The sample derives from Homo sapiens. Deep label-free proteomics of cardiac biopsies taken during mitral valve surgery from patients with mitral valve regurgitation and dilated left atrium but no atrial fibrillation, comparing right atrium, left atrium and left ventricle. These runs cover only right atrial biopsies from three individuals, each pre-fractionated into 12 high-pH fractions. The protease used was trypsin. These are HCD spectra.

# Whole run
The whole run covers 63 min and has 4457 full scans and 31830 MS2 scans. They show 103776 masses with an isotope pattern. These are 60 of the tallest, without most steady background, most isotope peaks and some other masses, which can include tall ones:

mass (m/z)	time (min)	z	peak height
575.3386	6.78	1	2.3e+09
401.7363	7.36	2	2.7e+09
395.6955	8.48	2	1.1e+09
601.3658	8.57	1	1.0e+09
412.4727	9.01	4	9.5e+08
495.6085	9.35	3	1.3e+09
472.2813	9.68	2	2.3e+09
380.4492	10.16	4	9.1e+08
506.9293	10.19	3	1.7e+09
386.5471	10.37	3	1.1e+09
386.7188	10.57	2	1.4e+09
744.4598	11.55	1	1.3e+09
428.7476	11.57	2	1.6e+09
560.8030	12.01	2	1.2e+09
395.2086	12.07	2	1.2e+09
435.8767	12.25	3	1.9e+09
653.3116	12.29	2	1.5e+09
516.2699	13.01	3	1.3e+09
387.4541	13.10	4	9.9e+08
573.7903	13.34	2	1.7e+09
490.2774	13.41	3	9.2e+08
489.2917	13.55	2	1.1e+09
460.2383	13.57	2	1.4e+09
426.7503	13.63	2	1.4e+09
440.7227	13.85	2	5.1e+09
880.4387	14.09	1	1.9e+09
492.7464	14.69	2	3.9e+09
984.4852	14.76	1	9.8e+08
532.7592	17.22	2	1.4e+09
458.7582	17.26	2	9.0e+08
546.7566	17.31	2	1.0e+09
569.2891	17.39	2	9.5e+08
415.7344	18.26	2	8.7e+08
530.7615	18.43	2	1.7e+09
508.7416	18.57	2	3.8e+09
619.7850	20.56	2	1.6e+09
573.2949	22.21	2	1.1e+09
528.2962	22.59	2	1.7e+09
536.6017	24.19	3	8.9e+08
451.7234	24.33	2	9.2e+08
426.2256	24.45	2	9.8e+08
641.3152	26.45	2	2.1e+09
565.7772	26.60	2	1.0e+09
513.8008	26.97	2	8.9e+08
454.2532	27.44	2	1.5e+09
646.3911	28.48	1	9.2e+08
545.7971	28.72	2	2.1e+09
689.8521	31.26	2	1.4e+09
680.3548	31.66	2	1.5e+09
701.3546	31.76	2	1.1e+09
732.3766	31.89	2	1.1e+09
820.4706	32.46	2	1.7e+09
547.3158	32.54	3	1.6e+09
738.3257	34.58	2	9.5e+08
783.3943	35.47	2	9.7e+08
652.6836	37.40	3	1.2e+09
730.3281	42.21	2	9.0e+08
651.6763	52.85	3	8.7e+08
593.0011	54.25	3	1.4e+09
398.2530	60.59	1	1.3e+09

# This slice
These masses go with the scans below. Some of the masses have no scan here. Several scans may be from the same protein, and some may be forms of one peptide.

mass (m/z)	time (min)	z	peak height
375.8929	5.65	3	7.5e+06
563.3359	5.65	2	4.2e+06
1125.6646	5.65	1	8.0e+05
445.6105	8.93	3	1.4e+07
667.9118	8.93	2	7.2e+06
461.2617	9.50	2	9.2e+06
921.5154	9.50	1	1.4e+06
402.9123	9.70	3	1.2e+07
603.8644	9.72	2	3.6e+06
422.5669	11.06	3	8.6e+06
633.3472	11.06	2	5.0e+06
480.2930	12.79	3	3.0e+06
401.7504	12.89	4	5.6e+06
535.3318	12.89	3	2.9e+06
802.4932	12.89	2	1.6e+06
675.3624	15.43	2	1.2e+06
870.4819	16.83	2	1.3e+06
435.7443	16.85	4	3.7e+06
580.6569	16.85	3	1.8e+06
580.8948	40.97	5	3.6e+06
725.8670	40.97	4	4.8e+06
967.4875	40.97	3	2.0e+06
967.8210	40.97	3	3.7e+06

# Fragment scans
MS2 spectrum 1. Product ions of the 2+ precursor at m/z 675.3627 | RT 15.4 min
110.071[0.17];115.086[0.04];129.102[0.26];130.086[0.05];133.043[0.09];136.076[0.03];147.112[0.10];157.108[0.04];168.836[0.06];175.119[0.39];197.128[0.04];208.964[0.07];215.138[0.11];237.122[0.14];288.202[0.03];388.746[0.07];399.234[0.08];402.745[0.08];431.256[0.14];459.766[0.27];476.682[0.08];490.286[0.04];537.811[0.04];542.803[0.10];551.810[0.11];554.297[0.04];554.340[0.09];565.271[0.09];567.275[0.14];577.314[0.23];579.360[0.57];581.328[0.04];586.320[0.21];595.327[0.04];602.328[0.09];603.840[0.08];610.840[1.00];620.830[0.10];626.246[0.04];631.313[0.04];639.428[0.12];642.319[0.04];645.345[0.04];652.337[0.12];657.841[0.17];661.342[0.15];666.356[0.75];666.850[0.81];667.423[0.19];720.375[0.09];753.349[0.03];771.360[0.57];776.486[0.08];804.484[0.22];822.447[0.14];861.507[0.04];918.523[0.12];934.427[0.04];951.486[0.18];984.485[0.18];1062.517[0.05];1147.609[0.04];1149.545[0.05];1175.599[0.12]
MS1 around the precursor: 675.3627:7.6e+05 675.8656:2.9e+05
Annotated peaks: 175.12 y1 +R | 288.20 y2 +L | 579.36 y4 +YK | 822.45 y7 +GAD | 951.49 y8 +E | 554.30 y9^2 +R | 610.84 y10^2 +I | 399.23 b3 +EIR | 771.36 b7 | 934.43 b8 +Y | 1062.52 b9 +K | 1175.60 b10 +L | 157.11 y1-18 | 602.33 y10-17^2 | 753.35 b7-18 | 215.14 a2 | 1147.61 a10 | 666.36 parent-18^2 | 666.85 parent-17^2 | 136.08 Y immonium
Interpretation: EIREGADYKLR
Conf.: 99%
Alternative assignments: n/a

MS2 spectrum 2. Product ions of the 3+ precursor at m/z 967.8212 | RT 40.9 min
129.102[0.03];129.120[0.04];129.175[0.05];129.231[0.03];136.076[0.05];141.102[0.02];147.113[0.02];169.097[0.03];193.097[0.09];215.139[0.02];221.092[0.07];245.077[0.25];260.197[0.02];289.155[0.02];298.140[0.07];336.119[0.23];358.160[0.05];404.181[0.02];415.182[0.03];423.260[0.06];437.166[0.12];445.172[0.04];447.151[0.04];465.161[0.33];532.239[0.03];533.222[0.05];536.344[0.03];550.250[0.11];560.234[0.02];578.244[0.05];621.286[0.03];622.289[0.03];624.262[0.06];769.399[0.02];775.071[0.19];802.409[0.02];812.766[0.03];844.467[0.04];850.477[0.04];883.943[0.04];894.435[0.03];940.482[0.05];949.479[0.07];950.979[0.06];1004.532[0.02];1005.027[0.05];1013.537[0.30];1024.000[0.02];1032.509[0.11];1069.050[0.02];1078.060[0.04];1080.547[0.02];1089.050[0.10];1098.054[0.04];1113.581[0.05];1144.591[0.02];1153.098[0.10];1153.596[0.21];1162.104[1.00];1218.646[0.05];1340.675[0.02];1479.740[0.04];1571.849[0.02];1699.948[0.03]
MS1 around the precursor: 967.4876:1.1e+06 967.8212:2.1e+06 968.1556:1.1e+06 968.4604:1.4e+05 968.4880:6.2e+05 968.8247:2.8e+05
Annotated peaks: 147.11 y1 +K | 260.20 y2 +L | 423.26 y3 +Y | 536.34 y4 +L | 844.47 y7 +GNH | 1571.85 y13 | 1699.95 y14 +K | 850.48 y14^2 | 1013.54 y17^2 +PND | 1078.06 y18^2 +E | 1113.58 y19^2 +A | 1162.10 y20^2 +P | 1218.65 y21^2 +I | 1340.68 y23^2 +DE | 221.09 b2 +GY | 336.12 b3 +D | 465.16 b4 +E | 578.24 b5 +I | 129.10 y1-18 | 1004.53 y17-18^2 | 1005.03 y17-17^2 | 1069.05 y18-18^2 | 1153.10 y20-18^2 | 1153.60 y20-17^2 | 447.15 b4-18 | 560.23 b5-18 | 193.10 a2 | 437.17 a4 | 550.25 a5 | 141.10 int(PA-28) | 169.10 int(PA) | 245.08 int(DE) | 298.14 int(PAE) | 358.16 int(DEI) | 624.26 int(PAEPND) | 136.08 Y immonium
Interpretation: GYDEIPAEPNDKTEILRDGNHLYLK selected as M+1
Conf.: 99%
Alternative assignments: n/a

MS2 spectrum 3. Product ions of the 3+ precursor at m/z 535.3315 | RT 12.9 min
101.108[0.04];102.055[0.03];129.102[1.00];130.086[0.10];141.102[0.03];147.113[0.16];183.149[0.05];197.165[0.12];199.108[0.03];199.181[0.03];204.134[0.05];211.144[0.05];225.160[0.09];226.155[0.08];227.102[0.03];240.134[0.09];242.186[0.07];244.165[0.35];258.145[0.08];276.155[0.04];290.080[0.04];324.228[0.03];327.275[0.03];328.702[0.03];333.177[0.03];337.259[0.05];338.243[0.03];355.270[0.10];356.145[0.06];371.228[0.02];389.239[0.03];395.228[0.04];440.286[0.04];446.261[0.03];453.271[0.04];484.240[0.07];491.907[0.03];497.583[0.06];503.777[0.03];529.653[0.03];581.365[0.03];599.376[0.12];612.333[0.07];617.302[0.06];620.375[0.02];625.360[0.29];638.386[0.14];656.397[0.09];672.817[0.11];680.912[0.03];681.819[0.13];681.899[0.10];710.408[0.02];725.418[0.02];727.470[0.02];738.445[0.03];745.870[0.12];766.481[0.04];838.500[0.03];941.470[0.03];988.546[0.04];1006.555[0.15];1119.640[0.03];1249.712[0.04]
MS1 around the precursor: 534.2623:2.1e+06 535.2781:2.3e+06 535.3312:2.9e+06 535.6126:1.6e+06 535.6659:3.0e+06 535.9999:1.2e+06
Annotated peaks: 147.11 y1 +K | 244.17 y2 +P | 440.29 y4 +PV | 638.39 y6 +PT | 766.48 y7 +K | 1249.71 y11 | 625.36 y11^2 | 681.90 y12^2 +I | 738.45 y13^2 +L | 242.19 b2 +KL | 355.27 b3 +I | 581.37 b5 +PE | 710.41 b6 +E | 838.50 b7 +K | 680.91 b12^2 | 129.10 y1-18 | 130.09 y1-17 | 226.16 y2-18 | 620.38 y6-18 | 225.16 b2-17 | 337.26 b3-18 | 338.24 b3-17 | 101.11 a1 | 327.28 a3 | 529.65 parent-17^3 | 324.23 int(LIP) | 356.15 int(PEE) | 395.23 int(PTPV) | 453.27 int(LIPE) | 484.24 int(PEEK) | 612.33 int(PEEKK) | 102.06 E immonium
Interpretation: KLIPEEKKPTPVPK
Conf.: 99%
Alternative assignments: n/a

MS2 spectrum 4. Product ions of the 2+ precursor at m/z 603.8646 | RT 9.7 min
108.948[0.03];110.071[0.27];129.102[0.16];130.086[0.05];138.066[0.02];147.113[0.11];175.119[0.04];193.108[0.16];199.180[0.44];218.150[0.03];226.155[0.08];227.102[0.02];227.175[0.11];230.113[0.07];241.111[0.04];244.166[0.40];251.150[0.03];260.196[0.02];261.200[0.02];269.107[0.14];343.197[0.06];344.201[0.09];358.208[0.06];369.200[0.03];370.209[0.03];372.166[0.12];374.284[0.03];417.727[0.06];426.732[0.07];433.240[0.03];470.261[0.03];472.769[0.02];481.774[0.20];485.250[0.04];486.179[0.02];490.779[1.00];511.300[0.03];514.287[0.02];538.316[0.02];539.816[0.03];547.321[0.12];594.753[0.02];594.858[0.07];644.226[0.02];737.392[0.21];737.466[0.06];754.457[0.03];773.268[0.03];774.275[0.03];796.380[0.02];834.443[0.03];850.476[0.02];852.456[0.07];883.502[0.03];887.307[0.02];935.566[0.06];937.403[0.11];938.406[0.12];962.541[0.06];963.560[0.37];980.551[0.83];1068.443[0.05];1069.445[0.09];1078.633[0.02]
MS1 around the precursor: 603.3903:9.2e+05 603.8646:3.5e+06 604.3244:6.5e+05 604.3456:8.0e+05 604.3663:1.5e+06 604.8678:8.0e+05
Annotated peaks: 147.11 y1 +K | 244.17 y2 +P | 470.26 y4 +PE | 754.46 y6 +RK | 883.50 y7 +E | 980.55 y8 +P | 490.78 y8^2 | 547.32 y9^2 +L | 227.18 b2 +LL | 737.47 b6 | 963.56 b8 +PE | 129.10 y1-18 | 130.09 y1-17 | 226.16 y2-18 | 962.54 y8-18 | 481.77 y8-18^2 | 538.32 y9-18^2 | 199.18 a2 | 935.57 a8 | 594.86 parent-18^2 | 227.10 int(PE) | 511.30 int(PERK) | 737.39 int(PERKPE)
Interpretation: LLPERKPEPK
Conf.: 99%
Alternative assignments: n/a

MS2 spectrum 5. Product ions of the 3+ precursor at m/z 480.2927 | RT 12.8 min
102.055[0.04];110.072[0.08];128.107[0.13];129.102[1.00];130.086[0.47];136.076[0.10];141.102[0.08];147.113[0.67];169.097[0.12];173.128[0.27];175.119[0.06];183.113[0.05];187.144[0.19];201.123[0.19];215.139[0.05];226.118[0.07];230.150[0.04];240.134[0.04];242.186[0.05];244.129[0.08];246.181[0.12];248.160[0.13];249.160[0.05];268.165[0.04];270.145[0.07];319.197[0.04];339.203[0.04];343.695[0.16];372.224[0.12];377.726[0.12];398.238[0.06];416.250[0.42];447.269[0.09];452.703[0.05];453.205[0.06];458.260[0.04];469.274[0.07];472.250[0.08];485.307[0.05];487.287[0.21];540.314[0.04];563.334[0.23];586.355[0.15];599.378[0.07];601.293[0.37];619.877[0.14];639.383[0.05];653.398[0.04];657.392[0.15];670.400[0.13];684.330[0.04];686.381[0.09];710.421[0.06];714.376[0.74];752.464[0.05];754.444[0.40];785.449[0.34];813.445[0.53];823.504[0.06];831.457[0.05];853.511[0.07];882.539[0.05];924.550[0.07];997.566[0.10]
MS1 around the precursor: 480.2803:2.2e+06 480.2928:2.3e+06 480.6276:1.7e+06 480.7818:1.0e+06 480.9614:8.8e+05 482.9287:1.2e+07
Annotated peaks: 147.11 y1 +K | 248.16 y2 +T | 319.20 y3 +A | 416.25 y4 +P | 487.29 y5 +A | 586.36 y6 +V | 657.39 y7 +A | 754.44 y8 +P | 377.73 y8^2 | 882.54 y9 +K | 997.57 y10 +D | 563.33 y11^2 +K | 619.88 y12^2 +I | 670.40 y13^2 +T | 447.27 y13^3 | 201.12 b2 +VT | 853.51 b8 | 129.10 y1-18 | 130.09 y1-17 | 230.15 y2-18 | 398.24 y4-18 | 469.27 y5-18 | 639.38 y7-18 | 183.11 b2-18 | 173.13 a2 | 141.10 int(PA-28) | 169.10 int(PA) | 187.14 int(TI-28) | 215.14 int(TI) | 240.13 int(APA) | 242.19 int(IK) | 244.13 int(KD) | 268.17 int(PAV) | 270.15 int(PAT) | 339.20 int(PAVA) | 372.22 int(KDK) | 458.26 int(TIKD) | 485.31 int(IKDK)
Interpretation: VTIKDKPAVAPATK
Conf.: 99%
Alternative assignments: n/a
Likely interfering peptide: LSRDELVK, 2+, precursor 480.28. Ions: 246.18 y2 | 472.25 b4 | 601.29 b5 | 714.38 b6 | 813.45 b7

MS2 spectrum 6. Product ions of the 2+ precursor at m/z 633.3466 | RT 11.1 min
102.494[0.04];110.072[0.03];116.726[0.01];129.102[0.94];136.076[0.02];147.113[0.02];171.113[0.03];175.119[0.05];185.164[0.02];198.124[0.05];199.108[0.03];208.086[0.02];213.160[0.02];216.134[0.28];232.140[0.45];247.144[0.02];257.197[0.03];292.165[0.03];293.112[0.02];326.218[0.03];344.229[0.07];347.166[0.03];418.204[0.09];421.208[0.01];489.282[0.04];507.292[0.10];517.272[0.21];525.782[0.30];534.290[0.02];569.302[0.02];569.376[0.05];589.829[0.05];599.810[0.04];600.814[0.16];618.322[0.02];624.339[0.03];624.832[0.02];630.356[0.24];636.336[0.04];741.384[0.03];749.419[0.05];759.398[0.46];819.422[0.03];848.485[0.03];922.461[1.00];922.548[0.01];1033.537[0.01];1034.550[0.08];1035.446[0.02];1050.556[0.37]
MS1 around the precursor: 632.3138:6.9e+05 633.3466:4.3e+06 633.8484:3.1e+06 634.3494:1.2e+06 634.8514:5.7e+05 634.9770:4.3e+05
Annotated peaks: 175.12 y1 +R | 232.14 y2 +G | 347.17 y3 +D | 418.20 y4 +A | 517.27 y5 +V | 630.36 y6 +I | 759.40 y7 +E | 922.46 y8 +Y | 1050.56 y9 +K | 525.78 y9^2 | 589.83 y10^2 +K | 216.13 b2 +SK | 344.23 b3 +K | 507.29 b4 +Y | 636.34 b5 +E | 749.42 b6 +I | 848.49 b7 +V | 1034.55 b9 +AD | 741.38 y7-18 | 1033.54 y9-17 | 198.12 b2-18 | 199.11 b2-17 | 326.22 b3-18 | 489.28 b4-18 | 618.32 b5-18 | 624.34 parent-18^2 | 624.83 parent-17^2 | 171.11 int(VA) | 185.16 int(IV-28) | 213.16 int(IV) | 257.20 int(KK) | 292.17 int(KY) | 293.11 int(YE) | 421.21 int(KYE) | 534.29 int(KYEI) | 136.08 Y immonium
Interpretation: SKKYEIVADGR
Conf.: 99%
Alternative assignments: n/a

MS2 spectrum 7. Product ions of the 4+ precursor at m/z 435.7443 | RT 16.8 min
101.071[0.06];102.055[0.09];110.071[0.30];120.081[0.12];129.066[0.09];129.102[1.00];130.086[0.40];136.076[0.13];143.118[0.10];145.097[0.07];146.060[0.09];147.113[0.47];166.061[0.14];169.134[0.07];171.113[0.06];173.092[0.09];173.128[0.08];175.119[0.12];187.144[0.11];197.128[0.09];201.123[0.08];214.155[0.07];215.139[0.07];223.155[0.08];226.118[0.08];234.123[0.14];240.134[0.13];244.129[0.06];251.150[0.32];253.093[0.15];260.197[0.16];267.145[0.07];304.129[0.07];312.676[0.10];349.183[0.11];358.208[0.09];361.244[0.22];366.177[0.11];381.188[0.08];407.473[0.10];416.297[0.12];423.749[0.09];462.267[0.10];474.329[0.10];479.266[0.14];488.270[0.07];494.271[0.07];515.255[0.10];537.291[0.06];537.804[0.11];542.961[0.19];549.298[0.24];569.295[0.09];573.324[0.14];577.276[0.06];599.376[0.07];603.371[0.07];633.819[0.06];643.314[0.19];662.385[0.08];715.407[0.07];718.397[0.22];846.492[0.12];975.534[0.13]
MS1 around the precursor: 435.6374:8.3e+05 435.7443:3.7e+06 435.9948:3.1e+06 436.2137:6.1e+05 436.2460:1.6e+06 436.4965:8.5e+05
Annotated peaks: 147.11 y1 +K | 260.20 y2 +L | 361.24 y3 +T | 474.33 y4 +I | 603.37 y5 +E | 718.40 y6 +D | 846.49 y7 +K | 423.75 y7^2 | 975.53 y8 +E | 488.27 y8^2 | 537.80 y9^2 +V | 573.32 y10^2 +A | 542.96 y14^3 | 407.47 y14^4 | 251.15 b2 +LH | 366.18 b3 +D | 494.27 b4 +K | 569.30 b10^2 | 633.82 b11^2 +E | 129.10 y1-18 | 130.09 y1-17 | 479.27 y8-18^2 | 223.16 a2 | 143.12 int(AV-28) | 145.10 int(TA-28) | 171.11 int(AV) | 173.09 int(TA) | 187.14 int(IT-28) | 197.13 int(IT-18) | 215.14 int(IT) | 244.13 int(DK) | 253.09 int(HD) | 381.19 int(HDK) | 102.06 E immonium | 110.07 H immonium
Interpretation: LHDKTAVEKDEITLK
Conf.: 99%
Alternative assignments: n/a

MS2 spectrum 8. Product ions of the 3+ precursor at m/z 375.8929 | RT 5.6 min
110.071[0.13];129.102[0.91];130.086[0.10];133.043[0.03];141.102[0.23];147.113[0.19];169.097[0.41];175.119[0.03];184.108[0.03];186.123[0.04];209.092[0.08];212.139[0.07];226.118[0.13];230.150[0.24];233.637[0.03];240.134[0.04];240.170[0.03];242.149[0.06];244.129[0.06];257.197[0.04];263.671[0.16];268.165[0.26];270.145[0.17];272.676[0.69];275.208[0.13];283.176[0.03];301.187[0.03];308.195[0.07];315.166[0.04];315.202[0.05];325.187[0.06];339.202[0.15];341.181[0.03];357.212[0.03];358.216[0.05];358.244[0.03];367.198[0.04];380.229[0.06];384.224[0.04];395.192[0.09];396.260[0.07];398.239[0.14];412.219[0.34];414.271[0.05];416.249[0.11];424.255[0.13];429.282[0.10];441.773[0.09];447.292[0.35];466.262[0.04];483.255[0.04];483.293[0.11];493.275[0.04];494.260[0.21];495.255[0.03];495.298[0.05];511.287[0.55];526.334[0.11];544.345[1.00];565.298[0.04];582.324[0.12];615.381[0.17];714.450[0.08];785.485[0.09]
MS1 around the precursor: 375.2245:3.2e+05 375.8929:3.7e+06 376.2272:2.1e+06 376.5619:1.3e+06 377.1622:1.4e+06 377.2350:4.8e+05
Annotated peaks: 147.11 y1 +K | 275.21 y2 +K | 447.29 y4 +AT | 544.35 y5 +P | 272.68 y5^2 | 615.38 y6 +A | 308.20 y6^2 | 714.45 y7 +V | 785.49 y8 +A | 441.77 y9^2 +P | 244.13 b2 +DK | 341.18 b3 +P | 412.22 b4 +A | 511.29 b5 +V | 582.32 b6 +A | 129.10 y1-18 | 130.09 y1-17 | 257.20 y2-18 | 358.24 y3-18 | 429.28 y4-18 | 526.33 y5-18 | 263.67 y5-18^2 | 226.12 b2-18 | 395.19 b4-17 | 493.28 b5-18 | 494.26 b5-17 | 565.30 b6-17 | 367.20 b8-17^2 | 384.22 a4 | 483.29 a5 | 141.10 int(PA-28) | 169.10 int(PA) | 212.14 int(TK-18) | 230.15 int(TK) | 240.13 int(APA) | 242.15 int(AVA) | 268.17 int(PAV) | 270.15 int(PAT) | 283.18 int(ATK-18) | 301.19 int(ATK) | 339.20 int(PAVA) | 396.26 int(KPAV) | 398.24 int(PATK)
Interpretation: DKPAVAPATKK
Conf.: 99%
Alternative assignments: n/a

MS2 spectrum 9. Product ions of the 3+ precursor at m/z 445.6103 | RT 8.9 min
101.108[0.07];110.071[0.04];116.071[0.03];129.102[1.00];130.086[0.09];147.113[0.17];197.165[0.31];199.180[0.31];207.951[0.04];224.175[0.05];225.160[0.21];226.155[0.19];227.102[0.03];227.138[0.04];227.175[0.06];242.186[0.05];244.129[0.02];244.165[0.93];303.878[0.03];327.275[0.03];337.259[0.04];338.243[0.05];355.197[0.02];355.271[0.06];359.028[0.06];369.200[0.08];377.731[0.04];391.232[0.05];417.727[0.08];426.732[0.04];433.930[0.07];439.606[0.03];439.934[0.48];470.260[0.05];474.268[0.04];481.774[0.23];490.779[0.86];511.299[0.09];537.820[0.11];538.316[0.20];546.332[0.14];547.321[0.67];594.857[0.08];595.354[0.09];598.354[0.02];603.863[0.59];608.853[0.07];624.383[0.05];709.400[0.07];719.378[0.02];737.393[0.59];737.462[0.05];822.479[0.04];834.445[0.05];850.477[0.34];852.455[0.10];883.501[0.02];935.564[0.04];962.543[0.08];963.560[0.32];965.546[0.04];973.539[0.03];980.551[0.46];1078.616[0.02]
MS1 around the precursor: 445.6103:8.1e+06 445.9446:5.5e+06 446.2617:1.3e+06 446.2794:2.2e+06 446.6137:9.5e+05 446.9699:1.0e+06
Against scan 4, the neutral mass is about 128.09 Da heavier. The peaks in common include that scan's y1, y2, y4, y7, y8, y8^2 and y9^2. Moved by the same mass: that scan's b2 to 355.27 (b3 here).
Annotated peaks: 147.11 y1 +K | 244.17 y2 +P | 470.26 y4 +PE | 598.35 y5 +K | 377.73 y6^2 +R | 883.50 y7 +E | 980.55 y8 +P | 490.78 y8^2 | 547.32 y9^2 +L | 603.86 y10^2 +L | 242.19 b2 +KL | 355.27 b3 +L | 737.46 b6 +PER | 546.33 b9^2 +KPE | 594.86 b10^2 +P | 129.10 y1-18 | 130.09 y1-17 | 226.16 y2-18 | 227.14 y2-17 | 355.20 y3-18 | 962.54 y8-18 | 481.77 y8-18^2 | 538.32 y9-18^2 | 595.35 y10-17^2 | 224.18 b2-18 | 225.16 b2-17 | 337.26 b3-18 | 338.24 b3-17 | 537.82 b9-17^2 | 101.11 a1 | 327.28 a3 | 439.61 parent-18^3 | 439.93 parent-17^3 | 199.18 int(LL-28) | 227.10 int(PE) | 227.18 int(LL) | 511.30 int(PERK) | 737.39 int(PERKPE)
Interpretation: KLLPERKPEPK
Conf.: 99%
Alternative assignments: n/a

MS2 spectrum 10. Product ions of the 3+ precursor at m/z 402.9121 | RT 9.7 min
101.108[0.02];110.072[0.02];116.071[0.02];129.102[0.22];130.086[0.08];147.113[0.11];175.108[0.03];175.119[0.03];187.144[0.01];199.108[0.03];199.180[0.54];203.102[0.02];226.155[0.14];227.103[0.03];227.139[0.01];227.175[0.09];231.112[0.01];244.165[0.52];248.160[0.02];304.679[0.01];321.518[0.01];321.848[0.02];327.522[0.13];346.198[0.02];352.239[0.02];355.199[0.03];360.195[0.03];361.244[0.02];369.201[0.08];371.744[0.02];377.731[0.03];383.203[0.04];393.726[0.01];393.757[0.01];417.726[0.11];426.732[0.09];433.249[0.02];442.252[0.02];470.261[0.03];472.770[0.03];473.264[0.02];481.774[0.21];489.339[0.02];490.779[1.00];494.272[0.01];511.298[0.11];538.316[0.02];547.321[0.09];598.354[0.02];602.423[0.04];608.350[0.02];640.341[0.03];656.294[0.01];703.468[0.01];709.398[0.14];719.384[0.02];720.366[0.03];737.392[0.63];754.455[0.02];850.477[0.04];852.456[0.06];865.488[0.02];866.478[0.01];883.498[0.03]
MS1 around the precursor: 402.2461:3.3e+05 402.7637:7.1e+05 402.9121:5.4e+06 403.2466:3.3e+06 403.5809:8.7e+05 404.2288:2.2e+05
Same neutral mass as scan 4, in a different charge state and at about the same time. Recurring here: that scan's b2, y1, y2, y4, y6, y7, y8^2 and y9^2.
Annotated peaks: 147.11 y1 +K | 244.17 y2 +P | 470.26 y4 +PE | 598.35 y5 +K | 754.46 y6 +R | 377.73 y6^2 | 883.50 y7 +E | 442.25 y7^2 | 490.78 y8^2 +P | 327.52 y8^3 | 547.32 y9^2 +L | 227.18 b2 +LL | 129.10 y1-18 | 130.09 y1-17 | 226.16 y2-18 | 227.14 y2-17 | 355.20 y3-18 | 865.49 y7-18 | 866.48 y7-17 | 433.25 y7-18^2 | 481.77 y8-18^2 | 538.32 y9-18^2 | 199.18 a2 | 199.11 int(PE-28) | 227.10 int(PE) | 383.20 int(PER) | 511.30 int(PERK) | 608.35 int(PERKP) | 737.39 int(PERKPE) | 101.11 K immonium
Interpretation: LLPERKPEPK
Conf.: 99%
Alternative assignments: n/a

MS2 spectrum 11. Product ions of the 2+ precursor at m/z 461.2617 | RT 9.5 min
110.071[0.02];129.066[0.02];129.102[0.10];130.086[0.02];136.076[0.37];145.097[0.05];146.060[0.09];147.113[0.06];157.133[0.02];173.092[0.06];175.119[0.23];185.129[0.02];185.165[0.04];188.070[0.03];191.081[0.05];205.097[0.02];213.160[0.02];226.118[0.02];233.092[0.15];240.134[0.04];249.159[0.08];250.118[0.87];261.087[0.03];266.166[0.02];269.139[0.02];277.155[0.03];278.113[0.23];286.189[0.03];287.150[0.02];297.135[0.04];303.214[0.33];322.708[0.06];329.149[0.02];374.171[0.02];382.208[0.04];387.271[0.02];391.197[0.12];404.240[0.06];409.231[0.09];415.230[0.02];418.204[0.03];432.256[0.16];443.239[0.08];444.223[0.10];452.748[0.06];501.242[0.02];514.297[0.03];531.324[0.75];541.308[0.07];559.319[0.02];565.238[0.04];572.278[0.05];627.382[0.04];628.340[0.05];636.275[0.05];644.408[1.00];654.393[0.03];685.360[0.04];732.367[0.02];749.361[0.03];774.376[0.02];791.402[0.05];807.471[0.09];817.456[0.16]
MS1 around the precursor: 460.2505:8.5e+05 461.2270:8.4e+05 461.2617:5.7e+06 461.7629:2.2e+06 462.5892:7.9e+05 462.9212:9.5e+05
Annotated peaks: 175.12 y1 +R | 303.21 y2 +K | 432.26 y3 +E | 531.32 y4 +V | 266.17 y4^2 | 644.41 y5 +I | 322.71 y5^2 | 807.47 y6 +Y | 404.24 y6^2 | 278.11 b2 +NY | 391.20 b3 +I | 286.19 y2-17 | 415.23 y3-17 | 514.30 y4-17 | 627.38 y5-17 | 261.09 b2-17 | 374.17 b3-17 | 250.12 a2 | 452.75 parent-17^2 | 185.17 int(IV-28) | 213.16 int(IV) | 249.16 int(YI-28) | 277.16 int(YI) | 136.08 Y immonium
Interpretation: NYIVEKR
Conf.: 99%
Alternative assignments: n/a
Likely interfering peptide: TALAM(ox)GADR, 2+, precursor 461.23. Ions: 173.09 b2 | 418.20 y4 | 565.24 y5 | 636.28 y6 | 749.36 y7

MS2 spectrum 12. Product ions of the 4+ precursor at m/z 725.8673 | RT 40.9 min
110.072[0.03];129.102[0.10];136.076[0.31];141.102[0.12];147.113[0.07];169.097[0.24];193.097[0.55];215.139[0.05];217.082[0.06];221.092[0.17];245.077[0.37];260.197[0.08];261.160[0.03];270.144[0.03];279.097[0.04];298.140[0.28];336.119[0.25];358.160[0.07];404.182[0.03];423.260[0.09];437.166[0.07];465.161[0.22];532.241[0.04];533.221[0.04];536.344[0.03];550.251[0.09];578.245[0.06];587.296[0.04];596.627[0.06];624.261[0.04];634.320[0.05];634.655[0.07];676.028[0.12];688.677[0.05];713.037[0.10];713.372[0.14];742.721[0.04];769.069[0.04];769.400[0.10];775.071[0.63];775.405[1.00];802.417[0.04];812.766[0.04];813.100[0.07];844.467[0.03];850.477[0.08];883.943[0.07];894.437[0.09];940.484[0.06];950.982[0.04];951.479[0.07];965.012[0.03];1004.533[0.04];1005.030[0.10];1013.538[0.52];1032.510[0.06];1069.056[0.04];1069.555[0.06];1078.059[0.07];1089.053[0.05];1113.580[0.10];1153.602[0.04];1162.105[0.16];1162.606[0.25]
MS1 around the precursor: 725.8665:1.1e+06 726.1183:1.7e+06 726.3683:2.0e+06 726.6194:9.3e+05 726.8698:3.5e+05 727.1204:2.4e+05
Annotated peaks: 147.11 y1 +K | 260.20 y2 +L | 423.26 y3 +Y | 536.34 y4 +L | 844.47 y7 +GNH | 850.48 y14^2 | 965.01 y16^2 +ND | 1013.54 y17^2 +P | 676.03 y17^3 | 1078.06 y18^2 +E | 1113.58 y19^2 +A | 742.72 y19^3 | 1162.11 y20^2 +P | 775.07 y20^3 | 812.77 y21^3 +I | 221.09 b2 +GY | 336.12 b3 +D | 465.16 b4 +E | 578.25 b5 +I | 129.10 y1-18 | 1004.53 y17-18^2 | 1005.03 y17-17^2 | 1069.06 y18-18^2 | 1069.56 y18-17^2 | 1153.60 y20-17^2 | 193.10 a2 | 437.17 a4 | 550.25 a5 | 141.10 int(PA-28) | 169.10 int(PA) | 217.08 int(DE-28) | 245.08 int(DE) | 279.10 int(YD) | 298.14 int(PAE) | 358.16 int(DEI) | 624.26 int(PAEPND) | 110.07 H immonium | 136.08 Y immonium | 775.41 y20^3 iso1 | 813.10 y21^3 iso1 | 1162.61 y20^2 iso1
Interpretation: GYDEIPAEPNDKTEILRDGNHLYLK
Conf.: 99%
Alternative assignments: n/a

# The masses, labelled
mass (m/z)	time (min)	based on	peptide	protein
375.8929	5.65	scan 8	DKPAVAPATKK	TTN
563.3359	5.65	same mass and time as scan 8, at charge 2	DKPAVAPATKK	TTN
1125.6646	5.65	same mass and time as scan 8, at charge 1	DKPAVAPATKK	TTN
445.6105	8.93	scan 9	KLLPERKPEPK	TTN
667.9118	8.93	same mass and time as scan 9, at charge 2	KLLPERKPEPK	TTN
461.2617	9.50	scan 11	NYIVEKR	TTN
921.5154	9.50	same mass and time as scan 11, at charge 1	NYIVEKR	TTN
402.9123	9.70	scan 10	LLPERKPEPK	TTN
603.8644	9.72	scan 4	LLPERKPEPK	TTN
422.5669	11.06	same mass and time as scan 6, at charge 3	SKKYEIVADGR	TTN
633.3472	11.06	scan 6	SKKYEIVADGR	TTN
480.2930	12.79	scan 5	VTIKDKPAVAPATK	TTN
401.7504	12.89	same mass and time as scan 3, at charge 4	KLIPEEKKPTPVPK	TTN
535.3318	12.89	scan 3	KLIPEEKKPTPVPK	TTN
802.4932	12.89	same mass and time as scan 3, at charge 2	KLIPEEKKPTPVPK	TTN
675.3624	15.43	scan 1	EIREGADYKLR	TTN
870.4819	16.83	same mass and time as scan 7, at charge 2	LHDKTAVEKDEITLK	TTN
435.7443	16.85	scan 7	LHDKTAVEKDEITLK	TTN
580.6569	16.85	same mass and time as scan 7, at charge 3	LHDKTAVEKDEITLK	TTN
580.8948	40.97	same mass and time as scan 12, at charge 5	GYDEIPAEPNDKTEILRDGNHLYLK	TTN
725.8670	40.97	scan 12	GYDEIPAEPNDKTEILRDGNHLYLK	TTN
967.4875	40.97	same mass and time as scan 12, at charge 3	GYDEIPAEPNDKTEILRDGNHLYLK	TTN
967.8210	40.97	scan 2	GYDEIPAEPNDKTEILRDGNHLYLK selected as M+1	TTN

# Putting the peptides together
- Scans 1, 2, 3, 4, 5, 6, 7, 8, 9, 10, 11 and 12: 10 peptides of Titin (TTN, Q8WZ42). These scans cover residues 9360-9374, 10993-11006, 11861-11871, 12268-12292, 12596-12610, 13254-13264, 15044-15050 and 15992-16002 of its 34350 residues.